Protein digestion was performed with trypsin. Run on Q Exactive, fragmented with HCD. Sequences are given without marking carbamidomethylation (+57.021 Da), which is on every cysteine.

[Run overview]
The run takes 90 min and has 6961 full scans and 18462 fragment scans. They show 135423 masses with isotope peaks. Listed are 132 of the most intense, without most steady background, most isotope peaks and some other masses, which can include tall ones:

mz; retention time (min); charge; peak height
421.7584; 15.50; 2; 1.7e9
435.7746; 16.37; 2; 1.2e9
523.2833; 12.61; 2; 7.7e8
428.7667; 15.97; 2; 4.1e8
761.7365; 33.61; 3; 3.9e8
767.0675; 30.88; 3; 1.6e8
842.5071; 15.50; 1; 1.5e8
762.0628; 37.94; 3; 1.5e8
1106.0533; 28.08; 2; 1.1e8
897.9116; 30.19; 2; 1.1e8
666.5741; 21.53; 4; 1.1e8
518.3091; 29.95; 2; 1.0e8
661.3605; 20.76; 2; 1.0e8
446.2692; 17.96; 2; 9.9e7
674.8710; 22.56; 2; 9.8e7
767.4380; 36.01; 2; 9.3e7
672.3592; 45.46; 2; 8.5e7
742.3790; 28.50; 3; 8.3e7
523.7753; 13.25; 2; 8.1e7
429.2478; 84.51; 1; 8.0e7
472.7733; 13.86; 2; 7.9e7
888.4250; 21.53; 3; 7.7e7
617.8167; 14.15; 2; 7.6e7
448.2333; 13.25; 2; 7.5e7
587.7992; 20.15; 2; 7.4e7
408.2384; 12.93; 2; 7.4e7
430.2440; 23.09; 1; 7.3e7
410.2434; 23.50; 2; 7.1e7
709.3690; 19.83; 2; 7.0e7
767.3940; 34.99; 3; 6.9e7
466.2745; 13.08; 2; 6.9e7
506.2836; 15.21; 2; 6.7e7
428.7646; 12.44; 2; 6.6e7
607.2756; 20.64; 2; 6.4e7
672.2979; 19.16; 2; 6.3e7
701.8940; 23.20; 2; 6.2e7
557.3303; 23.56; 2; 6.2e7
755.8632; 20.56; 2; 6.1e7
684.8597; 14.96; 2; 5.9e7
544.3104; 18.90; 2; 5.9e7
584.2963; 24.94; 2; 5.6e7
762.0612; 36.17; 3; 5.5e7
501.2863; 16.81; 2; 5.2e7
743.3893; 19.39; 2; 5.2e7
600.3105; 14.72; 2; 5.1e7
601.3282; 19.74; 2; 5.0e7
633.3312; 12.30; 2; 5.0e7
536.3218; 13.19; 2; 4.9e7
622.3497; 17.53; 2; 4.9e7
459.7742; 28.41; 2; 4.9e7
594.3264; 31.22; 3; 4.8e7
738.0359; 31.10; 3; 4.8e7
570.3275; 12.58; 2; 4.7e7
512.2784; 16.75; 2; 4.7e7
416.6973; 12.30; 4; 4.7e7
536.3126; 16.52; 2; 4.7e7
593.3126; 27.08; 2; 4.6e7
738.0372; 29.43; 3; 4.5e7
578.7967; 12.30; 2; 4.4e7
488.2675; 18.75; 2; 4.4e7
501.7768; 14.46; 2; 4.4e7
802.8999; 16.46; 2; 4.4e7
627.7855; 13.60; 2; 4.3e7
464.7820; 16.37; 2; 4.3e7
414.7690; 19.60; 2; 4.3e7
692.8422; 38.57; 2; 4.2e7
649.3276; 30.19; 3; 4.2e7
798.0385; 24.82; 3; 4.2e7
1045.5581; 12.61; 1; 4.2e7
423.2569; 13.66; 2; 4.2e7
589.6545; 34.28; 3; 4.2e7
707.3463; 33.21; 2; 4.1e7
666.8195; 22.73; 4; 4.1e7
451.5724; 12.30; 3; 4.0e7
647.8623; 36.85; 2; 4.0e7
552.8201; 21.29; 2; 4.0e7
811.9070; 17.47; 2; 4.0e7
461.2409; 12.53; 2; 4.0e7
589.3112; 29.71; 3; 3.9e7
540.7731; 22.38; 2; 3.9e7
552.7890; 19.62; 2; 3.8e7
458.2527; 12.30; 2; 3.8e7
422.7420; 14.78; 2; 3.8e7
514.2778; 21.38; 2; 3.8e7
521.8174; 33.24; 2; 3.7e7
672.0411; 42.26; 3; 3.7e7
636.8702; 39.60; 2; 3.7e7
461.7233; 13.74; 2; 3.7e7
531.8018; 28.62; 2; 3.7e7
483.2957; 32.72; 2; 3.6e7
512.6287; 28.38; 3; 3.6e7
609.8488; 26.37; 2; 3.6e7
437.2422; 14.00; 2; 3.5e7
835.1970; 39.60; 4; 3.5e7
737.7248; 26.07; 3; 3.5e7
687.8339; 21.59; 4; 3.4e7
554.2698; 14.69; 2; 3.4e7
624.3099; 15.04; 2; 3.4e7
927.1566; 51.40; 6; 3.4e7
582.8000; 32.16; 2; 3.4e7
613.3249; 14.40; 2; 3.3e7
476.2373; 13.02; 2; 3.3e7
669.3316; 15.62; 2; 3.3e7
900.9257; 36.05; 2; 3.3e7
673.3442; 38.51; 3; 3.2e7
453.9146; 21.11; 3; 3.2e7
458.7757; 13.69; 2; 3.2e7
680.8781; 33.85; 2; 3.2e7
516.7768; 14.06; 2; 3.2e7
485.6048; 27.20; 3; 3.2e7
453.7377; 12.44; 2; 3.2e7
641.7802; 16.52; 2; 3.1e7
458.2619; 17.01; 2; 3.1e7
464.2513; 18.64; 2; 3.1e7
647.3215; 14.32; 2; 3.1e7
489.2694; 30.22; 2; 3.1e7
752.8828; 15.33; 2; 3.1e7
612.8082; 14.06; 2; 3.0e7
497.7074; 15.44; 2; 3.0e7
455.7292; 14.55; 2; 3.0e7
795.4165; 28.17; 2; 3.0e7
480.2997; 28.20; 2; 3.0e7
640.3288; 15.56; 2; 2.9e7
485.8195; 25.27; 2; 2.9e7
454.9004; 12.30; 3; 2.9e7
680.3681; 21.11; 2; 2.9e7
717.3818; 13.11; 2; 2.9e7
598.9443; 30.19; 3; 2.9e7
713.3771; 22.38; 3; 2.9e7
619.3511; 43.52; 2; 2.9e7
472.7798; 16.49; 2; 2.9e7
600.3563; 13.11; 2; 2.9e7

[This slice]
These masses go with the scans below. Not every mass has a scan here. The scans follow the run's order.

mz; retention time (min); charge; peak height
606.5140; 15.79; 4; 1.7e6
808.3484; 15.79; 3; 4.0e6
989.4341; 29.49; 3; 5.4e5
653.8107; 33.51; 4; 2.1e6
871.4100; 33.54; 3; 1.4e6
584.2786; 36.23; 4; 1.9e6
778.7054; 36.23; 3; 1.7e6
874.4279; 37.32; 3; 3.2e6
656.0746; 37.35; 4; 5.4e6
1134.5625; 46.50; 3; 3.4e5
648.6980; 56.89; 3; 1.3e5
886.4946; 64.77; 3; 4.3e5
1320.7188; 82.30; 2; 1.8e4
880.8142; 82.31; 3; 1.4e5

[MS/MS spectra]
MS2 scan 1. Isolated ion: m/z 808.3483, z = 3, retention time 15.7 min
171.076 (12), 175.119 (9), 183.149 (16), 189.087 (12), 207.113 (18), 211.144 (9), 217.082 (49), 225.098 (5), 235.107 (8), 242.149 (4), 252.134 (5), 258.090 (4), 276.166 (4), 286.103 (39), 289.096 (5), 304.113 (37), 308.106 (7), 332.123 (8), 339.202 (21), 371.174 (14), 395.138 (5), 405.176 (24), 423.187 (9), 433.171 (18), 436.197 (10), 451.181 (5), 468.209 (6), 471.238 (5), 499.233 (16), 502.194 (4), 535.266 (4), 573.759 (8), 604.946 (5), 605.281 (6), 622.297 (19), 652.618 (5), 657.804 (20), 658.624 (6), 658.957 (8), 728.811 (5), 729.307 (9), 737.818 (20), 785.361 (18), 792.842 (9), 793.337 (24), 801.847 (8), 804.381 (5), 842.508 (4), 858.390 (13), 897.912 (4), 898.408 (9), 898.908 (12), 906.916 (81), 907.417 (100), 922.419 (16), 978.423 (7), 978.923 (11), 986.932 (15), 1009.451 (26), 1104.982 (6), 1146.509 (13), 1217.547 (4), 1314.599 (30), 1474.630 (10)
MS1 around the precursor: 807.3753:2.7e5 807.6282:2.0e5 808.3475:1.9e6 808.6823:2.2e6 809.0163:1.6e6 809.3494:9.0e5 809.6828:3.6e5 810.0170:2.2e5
Identified fragments:
* 175.12 = y1
* 276.17 = y2
* 436.20 = y3
* 535.27 = y4
* 622.30 = y5
* 785.36 = y6
* 922.42 = y7
* 1009.45 = y8
* 1146.51 = y9
* 573.76 = y9 2+
* 1217.55 = y10
* 1314.60 = y11
* 657.80 = y11 2+
* 1474.63 = y12
* 737.82 = y12 2+
* 801.85 = y13 2+
* 858.39 = y14 2+
* 906.92 = y15 2+
* 986.93 = y16 2+
* 217.08 = b2
* 304.11 = b3
* 451.18 = b4
* 728.81 = y12-H2O 2+
* 729.31 = y12-NH3 2+
* 792.84 = y13-H2O 2+
* 793.34 = y13-NH3 2+
* 897.91 = y15-H2O 2+
* 898.41 = y15-NH3 2+
* 978.42 = y16-NH3 2+
* 286.10 = b3-H2O
* 433.17 = b4-H2O
* 189.09 = a2
* 423.19 = a4
* 183.15 = internal-PL-CO
* 207.11 = internal-SF-CO
* 211.14 = internal-PL
* 225.10 = internal-HS
* 235.11 = internal-SF
* 242.15 = internal-LQ
* 258.09 = internal-CP
* 289.10 = internal-QC
* 308.11 = internal-FC
* 339.20 = internal-PLQ
* 371.17 = internal-CPL
* 395.14 = internal-SFC
* 499.23 = internal-CPLQ
* 898.91 = y15-NH3 2+ 13C
* 907.42 = y15 2+ 13C
* 978.92 = y16-NH3 2+ 13C
Top candidate: TDSFCPLQCPAHSHYSVCTR (confident, 99%)

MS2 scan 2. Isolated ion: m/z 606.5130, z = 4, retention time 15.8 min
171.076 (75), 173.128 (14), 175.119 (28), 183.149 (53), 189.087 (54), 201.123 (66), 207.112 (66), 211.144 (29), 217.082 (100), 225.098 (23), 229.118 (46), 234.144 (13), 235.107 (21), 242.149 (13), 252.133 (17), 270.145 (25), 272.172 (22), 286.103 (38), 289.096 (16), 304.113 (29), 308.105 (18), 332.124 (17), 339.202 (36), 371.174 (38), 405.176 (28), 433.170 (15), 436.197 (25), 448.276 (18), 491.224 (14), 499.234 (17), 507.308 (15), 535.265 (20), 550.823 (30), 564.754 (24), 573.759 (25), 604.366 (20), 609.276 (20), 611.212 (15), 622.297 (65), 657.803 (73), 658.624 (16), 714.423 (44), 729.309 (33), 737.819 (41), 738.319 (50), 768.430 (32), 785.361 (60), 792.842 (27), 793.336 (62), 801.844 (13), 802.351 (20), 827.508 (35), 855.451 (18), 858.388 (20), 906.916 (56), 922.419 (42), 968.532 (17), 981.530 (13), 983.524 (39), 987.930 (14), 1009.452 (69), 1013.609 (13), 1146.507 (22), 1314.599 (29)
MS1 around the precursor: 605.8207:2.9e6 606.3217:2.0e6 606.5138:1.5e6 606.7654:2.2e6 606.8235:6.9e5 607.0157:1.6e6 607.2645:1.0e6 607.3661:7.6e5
The same neutral mass as scan 1, at another charge and at about the same time. Shared peaks include scan 1's y9, y9 2+, y11, y11 2+, y12 2+, y13 2+, y14 2+ and y15 2+.
Identified fragments:
* 175.12 = y1
* 436.20 = y3
* 535.27 = y4
* 622.30 = y5
* 785.36 = y6
* 922.42 = y7
* 1009.45 = y8
* 1146.51 = y9
* 573.76 = y9 2+
* 609.28 = y10 2+
* 1314.60 = y11
* 657.80 = y11 2+
* 737.82 = y12 2+
* 801.84 = y13 2+
* 858.39 = y14 2+
* 906.92 = y15 2+
* 217.08 = b2
* 304.11 = b3
* 611.21 = b5
* 564.75 = y9-H2O 2+
* 729.31 = y12-NH3 2+
* 792.84 = y13-H2O 2+
* 793.34 = y13-NH3 2+
* 286.10 = b3-H2O
* 433.17 = b4-H2O
* 189.09 = a2
* 183.15 = internal-PL-CO
* 207.11 = internal-SF-CO
* 211.14 = internal-PL
* 225.10 = internal-HS
* 235.11 = internal-SF
* 242.15 = internal-LQ
* 289.10 = internal-QC
* 308.11 = internal-FC
* 339.20 = internal-PLQ
* 371.17 = internal-CPL
* 499.23 = internal-CPLQ
* 738.32 = y12 2+ 13C
* 802.35 = y13 2+ 13C
Top candidate: TDSFCPLQCPAHSHYSVCTR (confident, 99%)

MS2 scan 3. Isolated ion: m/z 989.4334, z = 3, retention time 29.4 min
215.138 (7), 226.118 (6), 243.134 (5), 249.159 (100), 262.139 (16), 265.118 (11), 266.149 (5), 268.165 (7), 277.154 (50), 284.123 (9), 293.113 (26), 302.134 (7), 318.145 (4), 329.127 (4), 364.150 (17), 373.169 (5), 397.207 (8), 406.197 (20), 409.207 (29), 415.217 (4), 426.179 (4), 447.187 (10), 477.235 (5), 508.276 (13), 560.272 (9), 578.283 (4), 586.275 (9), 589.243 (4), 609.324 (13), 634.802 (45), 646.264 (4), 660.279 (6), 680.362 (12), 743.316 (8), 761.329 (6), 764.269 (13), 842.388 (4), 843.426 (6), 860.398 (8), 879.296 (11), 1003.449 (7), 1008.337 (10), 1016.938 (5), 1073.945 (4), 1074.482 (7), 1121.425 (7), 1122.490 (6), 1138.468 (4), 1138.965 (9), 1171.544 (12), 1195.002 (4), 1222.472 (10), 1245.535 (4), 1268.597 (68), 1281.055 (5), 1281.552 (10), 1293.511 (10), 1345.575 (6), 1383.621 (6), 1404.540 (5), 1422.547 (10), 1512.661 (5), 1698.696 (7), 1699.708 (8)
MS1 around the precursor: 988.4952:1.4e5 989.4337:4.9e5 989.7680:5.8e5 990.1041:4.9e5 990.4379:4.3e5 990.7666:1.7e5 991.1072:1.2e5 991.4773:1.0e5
Identified fragments:
* 262.14 = y2
* 409.21 = y3
* 508.28 = y4
* 609.32 = y5
* 680.36 = y6
* 843.43 = y7
* 1003.45 = y8
* 1074.48 = y9
* 1171.54 = y10
* 586.28 = y10 2+
* 1268.60 = y11
* 634.80 = y11 2+
* 1383.62 = y12
* 1512.66 = y13
* 1073.95 = y18 2+
* 1138.47 = y19 2+
* 1195.00 = y20 2+
* 1245.54 = y21 2+
* 1281.06 = y22 2+
* 1345.58 = y23 2+
* 277.15 = b2
* 406.20 = b3
* 477.24 = b4
* 578.28 = b5
* 1698.70 = b14
* 560.27 = b5-H2O
* 249.16 = a2
* 215.14 = internal-TL
* 243.13 = internal-LE
* 265.12 = internal-YE-CO
* 266.15 = internal-PPA
* 284.12 = internal-EAT-H2O
* 293.11 = internal-YE
* 302.13 = internal-EAT
* 329.13 = internal-PAC
* 364.15 = internal-YEA
* 373.17 = internal-KED
* 415.22 = internal-EATL
* 426.18 = internal-PPAC
* 589.24 = internal-PPACY
* 660.28 = internal-PPACYA
* 1138.97 = y19 2+ 13C
* 1281.55 = y22 2+ 13C
* 1699.71 = b14 13C
Top candidate: IYEATLEDCCAKEDPPACYATVFDK (possible, 50%); LYEATLEDCCAKEDPPACYATVFDK (possible, 50%)
Leucine and isoleucine cannot be told apart here.

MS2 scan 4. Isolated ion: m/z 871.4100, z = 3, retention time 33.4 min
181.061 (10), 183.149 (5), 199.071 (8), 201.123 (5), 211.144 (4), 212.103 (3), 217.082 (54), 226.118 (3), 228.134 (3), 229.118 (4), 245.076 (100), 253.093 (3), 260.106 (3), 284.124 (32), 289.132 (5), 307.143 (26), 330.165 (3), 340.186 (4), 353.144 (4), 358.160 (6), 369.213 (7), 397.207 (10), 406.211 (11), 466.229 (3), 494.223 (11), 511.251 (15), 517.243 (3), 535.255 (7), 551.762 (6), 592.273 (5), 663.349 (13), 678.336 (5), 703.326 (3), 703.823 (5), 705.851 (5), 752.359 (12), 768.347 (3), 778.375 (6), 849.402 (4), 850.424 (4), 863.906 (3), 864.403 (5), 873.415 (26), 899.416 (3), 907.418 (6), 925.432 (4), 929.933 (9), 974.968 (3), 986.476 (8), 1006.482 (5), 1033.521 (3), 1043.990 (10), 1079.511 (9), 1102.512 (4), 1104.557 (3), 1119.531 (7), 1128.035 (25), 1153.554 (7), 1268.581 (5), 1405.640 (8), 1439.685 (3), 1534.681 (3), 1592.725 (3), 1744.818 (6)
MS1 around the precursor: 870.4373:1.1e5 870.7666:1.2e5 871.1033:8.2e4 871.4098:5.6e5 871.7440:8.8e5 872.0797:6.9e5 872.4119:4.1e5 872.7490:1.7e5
Identified fragments:
* 307.14 = y2
* 406.21 = y3
* 535.26 = y4
* 663.35 = y5
* 778.38 = y6
* 907.42 = y7
* 1006.48 = y8
* 1153.55 = y9
* 1268.58 = y10
* 1405.64 = y11
* 703.33 = y11 2+
* 1534.68 = y12
* 1744.82 = y14
* 929.93 = y15 2+
* 986.48 = y16 2+
* 1043.99 = y17 2+
* 1079.51 = y18 2+
* 1128.04 = y19 2+
* 752.36 = y19 3+
* 245.08 = b2
* 358.16 = b3
* 289.13 = y2-H2O
* 517.24 = y4-H2O
* 863.91 = y14-H2O 2+
* 864.40 = y14-NH3 2+
* 1119.53 = y19-NH3 2+
* 217.08 = a2
* 330.17 = a3
* 183.15 = internal-LP-CO
* 201.12 = internal-DL-CO
* 211.14 = internal-LP
* 212.10 = internal-NP
* 228.13 = internal-LN
* 229.12 = internal-DL
* 253.09 = internal-HD
* 260.11 = internal-VC
* 284.12 = internal-PAD
* 340.19 = internal-ELP
* 397.21 = internal-LPAD
* 511.25 = internal-PADLN
* 592.27 = internal-PLEHD
* 703.82 = y11 2+ 13C
Top candidate: DELPADLNPLEHDFVEDKEVCK (confident, 99%)

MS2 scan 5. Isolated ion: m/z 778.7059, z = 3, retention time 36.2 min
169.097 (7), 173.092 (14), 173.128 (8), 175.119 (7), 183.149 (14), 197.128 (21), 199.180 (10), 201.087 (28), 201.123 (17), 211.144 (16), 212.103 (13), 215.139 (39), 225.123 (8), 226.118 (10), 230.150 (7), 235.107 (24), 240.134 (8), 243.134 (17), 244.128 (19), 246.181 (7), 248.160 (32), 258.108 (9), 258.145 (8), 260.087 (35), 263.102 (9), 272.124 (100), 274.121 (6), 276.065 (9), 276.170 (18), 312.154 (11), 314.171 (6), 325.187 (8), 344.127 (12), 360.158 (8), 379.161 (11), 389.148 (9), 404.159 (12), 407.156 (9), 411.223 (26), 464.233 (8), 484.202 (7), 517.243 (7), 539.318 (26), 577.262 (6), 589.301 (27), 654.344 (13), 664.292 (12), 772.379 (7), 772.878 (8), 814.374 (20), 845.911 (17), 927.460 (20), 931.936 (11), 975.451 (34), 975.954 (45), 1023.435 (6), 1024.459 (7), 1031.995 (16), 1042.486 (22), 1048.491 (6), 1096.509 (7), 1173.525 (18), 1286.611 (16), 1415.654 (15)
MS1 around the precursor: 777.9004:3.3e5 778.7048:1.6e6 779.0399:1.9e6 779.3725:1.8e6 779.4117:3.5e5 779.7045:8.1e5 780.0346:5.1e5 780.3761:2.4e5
Identified fragments:
* 248.16 = y2
* 411.22 = y3
* 539.32 = y4
* 654.34 = y5
* 814.37 = y6
* 927.46 = y7
* 464.23 = y7 2+
* 1042.49 = y8
* 1173.53 = y9
* 1286.61 = y10
* 1415.65 = y11
* 772.38 = y12 2+
* 845.91 = y13 2+
* 931.94 = y15 2+
* 975.45 = y16 2+
* 1032.00 = y17 2+
* 1096.51 = y18 2+
* 272.12 = b3
* 1048.49 = b10
* 230.15 = y2-H2O
* 244.13 = a3
* 173.09 = internal-AE-CO
* 173.13 = internal-LS-CO
* 201.09 = internal-AE
* 201.12 = internal-LS
* 215.14 = internal-EL-CO
* 225.12 = internal-EL-H2O
* 235.11 = internal-DF-CO
* 240.13 = internal-KE-H2O
* 243.13 = internal-EL
* 258.15 = internal-KE
* 260.09 = internal-SGD
* 263.10 = internal-DF
* 274.12 = internal-LC
* 276.07 = internal-CD
* 276.17 = internal-FK
* 314.17 = internal-AEL
* 360.16 = internal-LMD
* 389.15 = internal-DLC
* 404.16 = internal-CDK
* 407.16 = internal-SGDF
* 517.24 = internal-LCDK
* 772.88 = y12 2+ 13C
* 975.95 = y16 2+ 13C
Top candidate: AAELSGDFKELMDLCDKYTK (confident, 99%)

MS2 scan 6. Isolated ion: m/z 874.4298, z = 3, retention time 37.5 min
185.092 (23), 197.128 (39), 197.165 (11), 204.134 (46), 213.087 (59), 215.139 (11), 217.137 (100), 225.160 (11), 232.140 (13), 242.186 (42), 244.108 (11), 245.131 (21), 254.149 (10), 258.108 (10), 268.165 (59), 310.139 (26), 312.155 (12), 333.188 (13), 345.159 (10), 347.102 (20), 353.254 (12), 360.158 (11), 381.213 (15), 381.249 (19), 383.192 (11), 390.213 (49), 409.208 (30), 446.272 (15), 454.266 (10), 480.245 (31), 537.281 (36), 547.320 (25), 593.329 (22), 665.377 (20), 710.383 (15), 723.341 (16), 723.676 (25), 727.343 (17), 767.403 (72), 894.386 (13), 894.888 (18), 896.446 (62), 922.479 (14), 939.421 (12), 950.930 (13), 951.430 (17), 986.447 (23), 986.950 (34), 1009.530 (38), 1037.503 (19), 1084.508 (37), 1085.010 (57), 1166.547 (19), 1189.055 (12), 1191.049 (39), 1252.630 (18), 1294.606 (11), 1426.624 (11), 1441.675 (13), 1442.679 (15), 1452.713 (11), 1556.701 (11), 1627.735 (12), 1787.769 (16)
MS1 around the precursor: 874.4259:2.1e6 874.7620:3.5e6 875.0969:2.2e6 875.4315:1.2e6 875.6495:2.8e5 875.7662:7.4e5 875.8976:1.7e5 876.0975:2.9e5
Identified fragments:
* 204.13 = y2
* 390.21 = y3
* 537.28 = y4
* 665.38 = y5
* 333.19 = y5 2+
* 922.48 = y7
* 1037.50 = y8
* 1166.55 = y9
* 1294.61 = y10
* 1441.68 = y11
* 1556.70 = y12
* 1627.74 = y13
* 1787.77 = y14
* 894.39 = y14 2+
* 950.93 = y15 2+
* 986.45 = y16 2+
* 1084.51 = y18 2+
* 242.19 = b2
* 454.27 = b4
* 225.16 = b2-NH3
* 268.17 = internal-PVA
* 310.14 = internal-PDP
* 312.16 = internal-DPV
* 345.16 = internal-ALC
* 347.10 = internal-CAD
* 381.25 = internal-PVAL
* 383.19 = internal-DPVA
* 409.21 = internal-PDPV
* 480.25 = internal-PDPVA
* 593.33 = internal-PDPVAL
* 894.89 = y14 2+ 13C
* 951.43 = y15 2+ 13C
* 986.95 = y16 2+ 13C
* 1085.01 = y18 2+ 13C
* 1442.68 = y11 13C
Top candidate: LKPDPVALCADFQEDEQKFWGK (confident, 99%)

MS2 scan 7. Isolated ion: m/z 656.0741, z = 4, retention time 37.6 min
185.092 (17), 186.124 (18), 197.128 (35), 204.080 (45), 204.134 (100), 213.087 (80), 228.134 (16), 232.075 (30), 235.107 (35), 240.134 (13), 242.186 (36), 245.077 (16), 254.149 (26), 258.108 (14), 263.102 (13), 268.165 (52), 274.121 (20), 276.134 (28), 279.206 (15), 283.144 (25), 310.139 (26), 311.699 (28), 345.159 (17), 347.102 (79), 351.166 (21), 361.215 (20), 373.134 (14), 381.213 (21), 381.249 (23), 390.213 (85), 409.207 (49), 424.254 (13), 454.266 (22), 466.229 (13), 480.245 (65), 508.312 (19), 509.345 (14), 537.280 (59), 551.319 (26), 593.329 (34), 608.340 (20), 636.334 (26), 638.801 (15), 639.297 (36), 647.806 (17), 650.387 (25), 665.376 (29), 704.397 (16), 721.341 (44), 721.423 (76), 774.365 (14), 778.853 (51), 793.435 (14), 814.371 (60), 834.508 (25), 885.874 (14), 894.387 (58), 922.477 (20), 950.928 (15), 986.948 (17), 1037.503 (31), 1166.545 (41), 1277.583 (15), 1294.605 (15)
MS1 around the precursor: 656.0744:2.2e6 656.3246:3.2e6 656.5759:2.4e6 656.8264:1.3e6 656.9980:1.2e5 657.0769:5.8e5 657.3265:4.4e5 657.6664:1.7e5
The same neutral mass as scan 6, in a different charge state and at about the same time. The peaks in common include that scan's y4, y5, y7, y8, y9, y10, y14 2+ and y15 2+.
Identified fragments:
* 204.13 = y2
* 390.21 = y3
* 537.28 = y4
* 665.38 = y5
* 793.44 = y6
* 922.48 = y7
* 1037.50 = y8
* 1166.55 = y9
* 1294.61 = y10
* 647.81 = y10 2+
* 721.34 = y11 2+
* 778.85 = y12 2+
* 814.37 = y13 2+
* 894.39 = y14 2+
* 950.93 = y15 2+
* 242.19 = b2
* 454.27 = b4
* 551.32 = b5
* 650.39 = b6
* 721.42 = b7
* 361.22 = b7 2+
* 834.51 = b8
* 186.12 = y2-H2O
* 1277.58 = y10-NH3
* 638.80 = y10-H2O 2+
* 639.30 = y10-NH3 2+
* 885.87 = y14-NH3 2+
* 704.40 = b7-NH3
* 185.09 = internal-PD-CO
* 197.13 = internal-PV
* 204.08 = internal-CA-CO
* 213.09 = internal-PD
* 232.08 = internal-CA
* 235.11 = internal-DF-CO
* 245.08 = internal-ED
* 258.11 = internal-QE
* 263.10 = internal-DF
* 268.17 = internal-PVA
* 274.12 = internal-LC
* 276.13 = internal-FQ
* 310.14 = internal-PDP
* 345.16 = internal-ALC
* 347.10 = internal-CAD
* 373.13 = internal-QED
* 381.25 = internal-PVAL
* 409.21 = internal-PDPV
* 480.25 = internal-PDPVA
* 593.33 = internal-PDPVAL
Top candidate: LKPDPVALCADFQEDEQKFWGK (confident, 99%)

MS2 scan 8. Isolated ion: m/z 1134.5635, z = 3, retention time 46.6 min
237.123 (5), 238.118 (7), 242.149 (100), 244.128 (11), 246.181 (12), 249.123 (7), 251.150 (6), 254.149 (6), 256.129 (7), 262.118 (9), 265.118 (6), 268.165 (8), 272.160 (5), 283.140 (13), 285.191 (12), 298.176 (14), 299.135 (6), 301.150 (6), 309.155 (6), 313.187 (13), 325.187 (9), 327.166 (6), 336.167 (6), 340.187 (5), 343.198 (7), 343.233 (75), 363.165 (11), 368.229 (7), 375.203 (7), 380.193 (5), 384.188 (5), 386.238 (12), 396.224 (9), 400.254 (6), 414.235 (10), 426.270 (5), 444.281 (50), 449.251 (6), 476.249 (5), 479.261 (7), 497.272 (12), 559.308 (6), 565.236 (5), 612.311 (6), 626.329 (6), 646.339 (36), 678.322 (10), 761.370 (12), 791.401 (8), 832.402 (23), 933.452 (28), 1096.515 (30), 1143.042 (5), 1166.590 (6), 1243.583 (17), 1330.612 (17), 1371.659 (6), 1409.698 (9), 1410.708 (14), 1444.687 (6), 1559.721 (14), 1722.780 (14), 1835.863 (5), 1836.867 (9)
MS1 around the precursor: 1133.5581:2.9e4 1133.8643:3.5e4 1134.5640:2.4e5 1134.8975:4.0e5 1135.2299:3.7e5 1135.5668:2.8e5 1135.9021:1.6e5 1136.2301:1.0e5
Identified fragments:
* 246.18 = y2
* 343.23 = y3
* 444.28 = y4
* 559.31 = y5
* 646.34 = y6
* 761.37 = y7
* 832.40 = y8
* 933.45 = y9
* 1096.52 = y10
* 1243.58 = y11
* 1330.61 = y12
* 1559.72 = y14
* 1722.78 = y15
* 1835.86 = y16
* 1143.04 = y20 2+
* 242.15 = b3
* 313.19 = b4
* 414.24 = b5
* 426.27 = y4-H2O
* 396.22 = b5-H2O
* 497.27 = b6-H2O
* 285.19 = a4
* 386.24 = a5
* 237.12 = internal-YT-CO
* 244.13 = internal-AAT
* 249.12 = internal-TF
* 251.15 = internal-HL
* 262.12 = internal-FN
* 265.12 = internal-YT
* 298.18 = internal-TPV
* 336.17 = internal-PTH
* 363.17 = internal-TFN
* 375.20 = internal-FNL
* 449.25 = internal-PTHL
* 476.25 = internal-TFNL
* 612.31 = internal-PTHLY
* 1836.87 = y16 13C
Top candidate: GIAATTFNLLDNPTHLYTQSFYTADSDTPVK (confident, 99%)

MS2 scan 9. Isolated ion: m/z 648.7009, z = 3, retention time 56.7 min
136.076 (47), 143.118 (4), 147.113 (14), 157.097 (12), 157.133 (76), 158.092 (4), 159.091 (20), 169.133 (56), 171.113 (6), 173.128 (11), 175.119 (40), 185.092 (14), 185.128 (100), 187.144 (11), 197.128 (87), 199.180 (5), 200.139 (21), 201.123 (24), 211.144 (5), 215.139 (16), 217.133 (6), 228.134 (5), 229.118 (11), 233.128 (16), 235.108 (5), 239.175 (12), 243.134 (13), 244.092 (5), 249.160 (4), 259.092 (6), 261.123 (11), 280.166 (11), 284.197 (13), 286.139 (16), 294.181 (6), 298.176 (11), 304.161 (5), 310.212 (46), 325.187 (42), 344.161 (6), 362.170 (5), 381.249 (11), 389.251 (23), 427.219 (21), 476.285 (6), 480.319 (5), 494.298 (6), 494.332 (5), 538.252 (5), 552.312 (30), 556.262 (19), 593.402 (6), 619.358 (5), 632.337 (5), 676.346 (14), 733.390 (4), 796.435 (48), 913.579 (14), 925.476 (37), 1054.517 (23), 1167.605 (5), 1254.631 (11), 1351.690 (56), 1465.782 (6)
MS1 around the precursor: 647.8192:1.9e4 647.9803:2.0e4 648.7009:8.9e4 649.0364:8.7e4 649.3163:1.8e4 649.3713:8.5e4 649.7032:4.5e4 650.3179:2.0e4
Identified fragments:
* 175.12 = y1
* 389.25 = y3
* 552.31 = y4
* 325.19 = y5 2+
* 796.44 = y6
* 925.48 = y7
* 1054.52 = y8
* 1167.61 = y9
* 1254.63 = y10
* 1351.69 = y11
* 676.35 = y11 2+
* 185.13 = b2
* 284.20 = b3
* 381.25 = b4
* 480.32 = b5
* 593.40 = b6
* 158.09 = y1-NH3
* 632.34 = y5-NH3
* 157.13 = a2
* 157.10 = internal-PS-CO
* 169.13 = internal-VP-CO
* 173.13 = internal-SL-CO
* 185.09 = internal-PS
* 187.14 = internal-TI-CO
* 197.13 = internal-VP
* 201.12 = internal-SL
* 211.14 = internal-LP
* 215.14 = internal-TI
* 233.13 = internal-PY-CO
* 243.13 = internal-LE
* 259.09 = internal-EE
* 261.12 = internal-PY
* 280.17 = internal-LPS-H2O
* 298.18 = internal-LPS
* 310.21 = internal-LVP
* 344.16 = internal-PYT-H2O
* 362.17 = internal-PYT
* 427.22 = internal-PSLE
* 494.30 = internal-PVLPS
* 556.26 = internal-PSLEE
* 136.08 = Imm-Y
Top candidate: ALVPVLPSLEEFPYTIR (confident, 99%)

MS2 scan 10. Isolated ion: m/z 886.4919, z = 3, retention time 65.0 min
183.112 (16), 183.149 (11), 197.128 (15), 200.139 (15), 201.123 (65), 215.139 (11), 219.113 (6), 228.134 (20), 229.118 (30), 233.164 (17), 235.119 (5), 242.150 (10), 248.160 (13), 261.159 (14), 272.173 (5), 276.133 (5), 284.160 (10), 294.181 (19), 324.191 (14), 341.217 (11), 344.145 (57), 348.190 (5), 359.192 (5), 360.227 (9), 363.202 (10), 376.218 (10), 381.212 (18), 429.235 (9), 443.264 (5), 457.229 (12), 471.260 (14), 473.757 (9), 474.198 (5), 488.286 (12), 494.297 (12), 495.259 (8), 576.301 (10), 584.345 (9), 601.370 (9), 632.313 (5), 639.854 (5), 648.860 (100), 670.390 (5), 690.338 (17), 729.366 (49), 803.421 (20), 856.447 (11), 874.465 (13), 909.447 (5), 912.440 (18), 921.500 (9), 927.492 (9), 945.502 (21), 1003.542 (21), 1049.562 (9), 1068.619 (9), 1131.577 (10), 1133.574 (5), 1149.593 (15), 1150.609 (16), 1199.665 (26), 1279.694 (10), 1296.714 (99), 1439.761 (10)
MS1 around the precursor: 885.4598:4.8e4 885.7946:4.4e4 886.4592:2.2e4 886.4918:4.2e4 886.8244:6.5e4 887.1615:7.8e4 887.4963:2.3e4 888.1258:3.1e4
Identified fragments:
* 248.16 = y2
* 376.22 = y3
* 576.30 = y5
* 690.34 = y6
* 803.42 = y7
* 1003.54 = y9
* 1199.67 = y11
* 1296.71 = y12
* 648.86 = y12 2+
* 228.13 = b2
* 341.22 = b3
* 488.29 = b4
* 601.37 = b5
* 874.47 = b8
* 945.50 = b9
* 1149.59 = b11
* 359.19 = y3-NH3
* 1279.69 = y12-NH3
* 639.85 = y12-H2O 2+
* 1150.61 = y22-NH3 2+
* 324.19 = b3-NH3
* 471.26 = b4-NH3
* 584.35 = b5-NH3
* 670.39 = b6-H2O
* 927.49 = b9-H2O
* 1131.58 = b11-H2O
* 200.14 = a2
* 183.11 = internal-LS-H2O
* 197.13 = internal-PV
* 201.12 = internal-LS
* 219.11 = internal-AF
* 233.16 = internal-IF-CO
* 261.16 = internal-IF
* 276.13 = internal-AFG
* 284.16 = internal-PVS
* 294.18 = internal-PPV
* 348.19 = internal-FLS
* 360.23 = internal-VIF
* 381.21 = internal-PPVS
* 494.30 = internal-PPVSI
Top candidate: QVIFLSADAFGVLPPVSILNAEQTK (confident, 99%)

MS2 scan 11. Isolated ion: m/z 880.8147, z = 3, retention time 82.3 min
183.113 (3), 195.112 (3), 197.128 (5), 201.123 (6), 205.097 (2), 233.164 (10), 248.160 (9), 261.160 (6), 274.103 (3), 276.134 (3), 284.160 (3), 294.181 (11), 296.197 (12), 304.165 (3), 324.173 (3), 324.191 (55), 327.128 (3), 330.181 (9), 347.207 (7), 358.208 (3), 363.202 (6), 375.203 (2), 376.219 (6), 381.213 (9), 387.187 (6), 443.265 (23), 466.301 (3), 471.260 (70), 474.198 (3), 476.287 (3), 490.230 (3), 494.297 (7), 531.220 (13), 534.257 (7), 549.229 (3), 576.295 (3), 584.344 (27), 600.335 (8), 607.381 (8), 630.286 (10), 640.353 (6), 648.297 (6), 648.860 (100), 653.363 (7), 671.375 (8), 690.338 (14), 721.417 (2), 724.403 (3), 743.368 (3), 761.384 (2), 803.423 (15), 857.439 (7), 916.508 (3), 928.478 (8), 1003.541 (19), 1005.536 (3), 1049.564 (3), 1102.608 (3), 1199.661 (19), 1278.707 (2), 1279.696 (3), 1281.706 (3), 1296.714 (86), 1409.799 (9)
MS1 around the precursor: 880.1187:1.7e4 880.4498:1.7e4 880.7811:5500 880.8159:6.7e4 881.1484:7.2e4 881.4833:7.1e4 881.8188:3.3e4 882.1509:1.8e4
Relative to scan 10, this peptide measures about 17.03 Da lighter. Shared peaks include that scan's y3, y5, y6, y7, y9, y11, y12 and y12 2+. Moved by the same mass: scan 10's b3 to 324.19, b4 to 471.26, b5 to 584.34, b8 to 857.44, b9 to 928.48.
Identified fragments:
* 248.16 = y2
* 376.22 = y3
* 576.30 = y5
* 690.34 = y6
* 803.42 = y7
* 916.51 = y8
* 1003.54 = y9
* 1102.61 = y10
* 1199.66 = y11
* 600.34 = y11 2+
* 1296.71 = y12
* 648.86 = y12 2+
* 1409.80 = y13
* 324.19 = b3
* 471.26 = b4
* 584.34 = b5
* 671.38 = b6
* 857.44 = b8
* 928.48 = b9
* 358.21 = y3-H2O
* 1278.71 = y12-H2O
* 1279.70 = y12-NH3
* 640.35 = y12-NH3 2+
* 653.36 = b6-H2O
* 724.40 = b7-H2O
* 183.11 = a2
* 296.20 = a3
* 443.27 = a4
* 195.11 = internal-PP
* 197.13 = internal-PV
* 201.12 = internal-LS
* 205.10 = internal-FG
* 233.16 = internal-IF-CO
* 261.16 = internal-IF
* 274.10 = internal-SAD
* 276.13 = internal-AFG
* 284.16 = internal-PVS
* 294.18 = internal-PPV
* 304.17 = internal-FGV
* 375.20 = internal-AFGV
* 381.21 = internal-PPVS
* 387.19 = internal-LSAD
* 494.30 = internal-PPVSI
* 607.38 = internal-PPVSIL
Top candidate: (-17.03)-QVIFLSADAFGVLPPVSILNAEQTK (confident, 99%)

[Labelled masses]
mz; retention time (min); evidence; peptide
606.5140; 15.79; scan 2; TDSFCPLQCPAHSHYSVCTR
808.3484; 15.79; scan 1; TDSFCPLQCPAHSHYSVCTR
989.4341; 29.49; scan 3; IYEATLEDCCAKEDPPACYATVFDK (I or L uncertain)
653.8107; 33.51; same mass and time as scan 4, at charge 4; DELPADLNPLEHDFVEDKEVCK
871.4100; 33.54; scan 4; DELPADLNPLEHDFVEDKEVCK
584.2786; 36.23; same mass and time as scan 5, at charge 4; AAELSGDFKELMDLCDKYTK
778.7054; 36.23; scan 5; AAELSGDFKELMDLCDKYTK
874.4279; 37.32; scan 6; LKPDPVALCADFQEDEQKFWGK
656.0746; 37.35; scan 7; LKPDPVALCADFQEDEQKFWGK
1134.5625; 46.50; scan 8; GIAATTFNLLDNPTHLYTQSFYTADSDTPVK
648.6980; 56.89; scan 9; ALVPVLPSLEEFPYTIR
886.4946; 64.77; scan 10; QVIFLSADAFGVLPPVSILNAEQTK
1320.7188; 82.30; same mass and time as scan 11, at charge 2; (-17.03)-QVIFLSADAFGVLPPVSILNAEQTK
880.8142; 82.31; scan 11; (-17.03)-QVIFLSADAFGVLPPVSILNAEQTK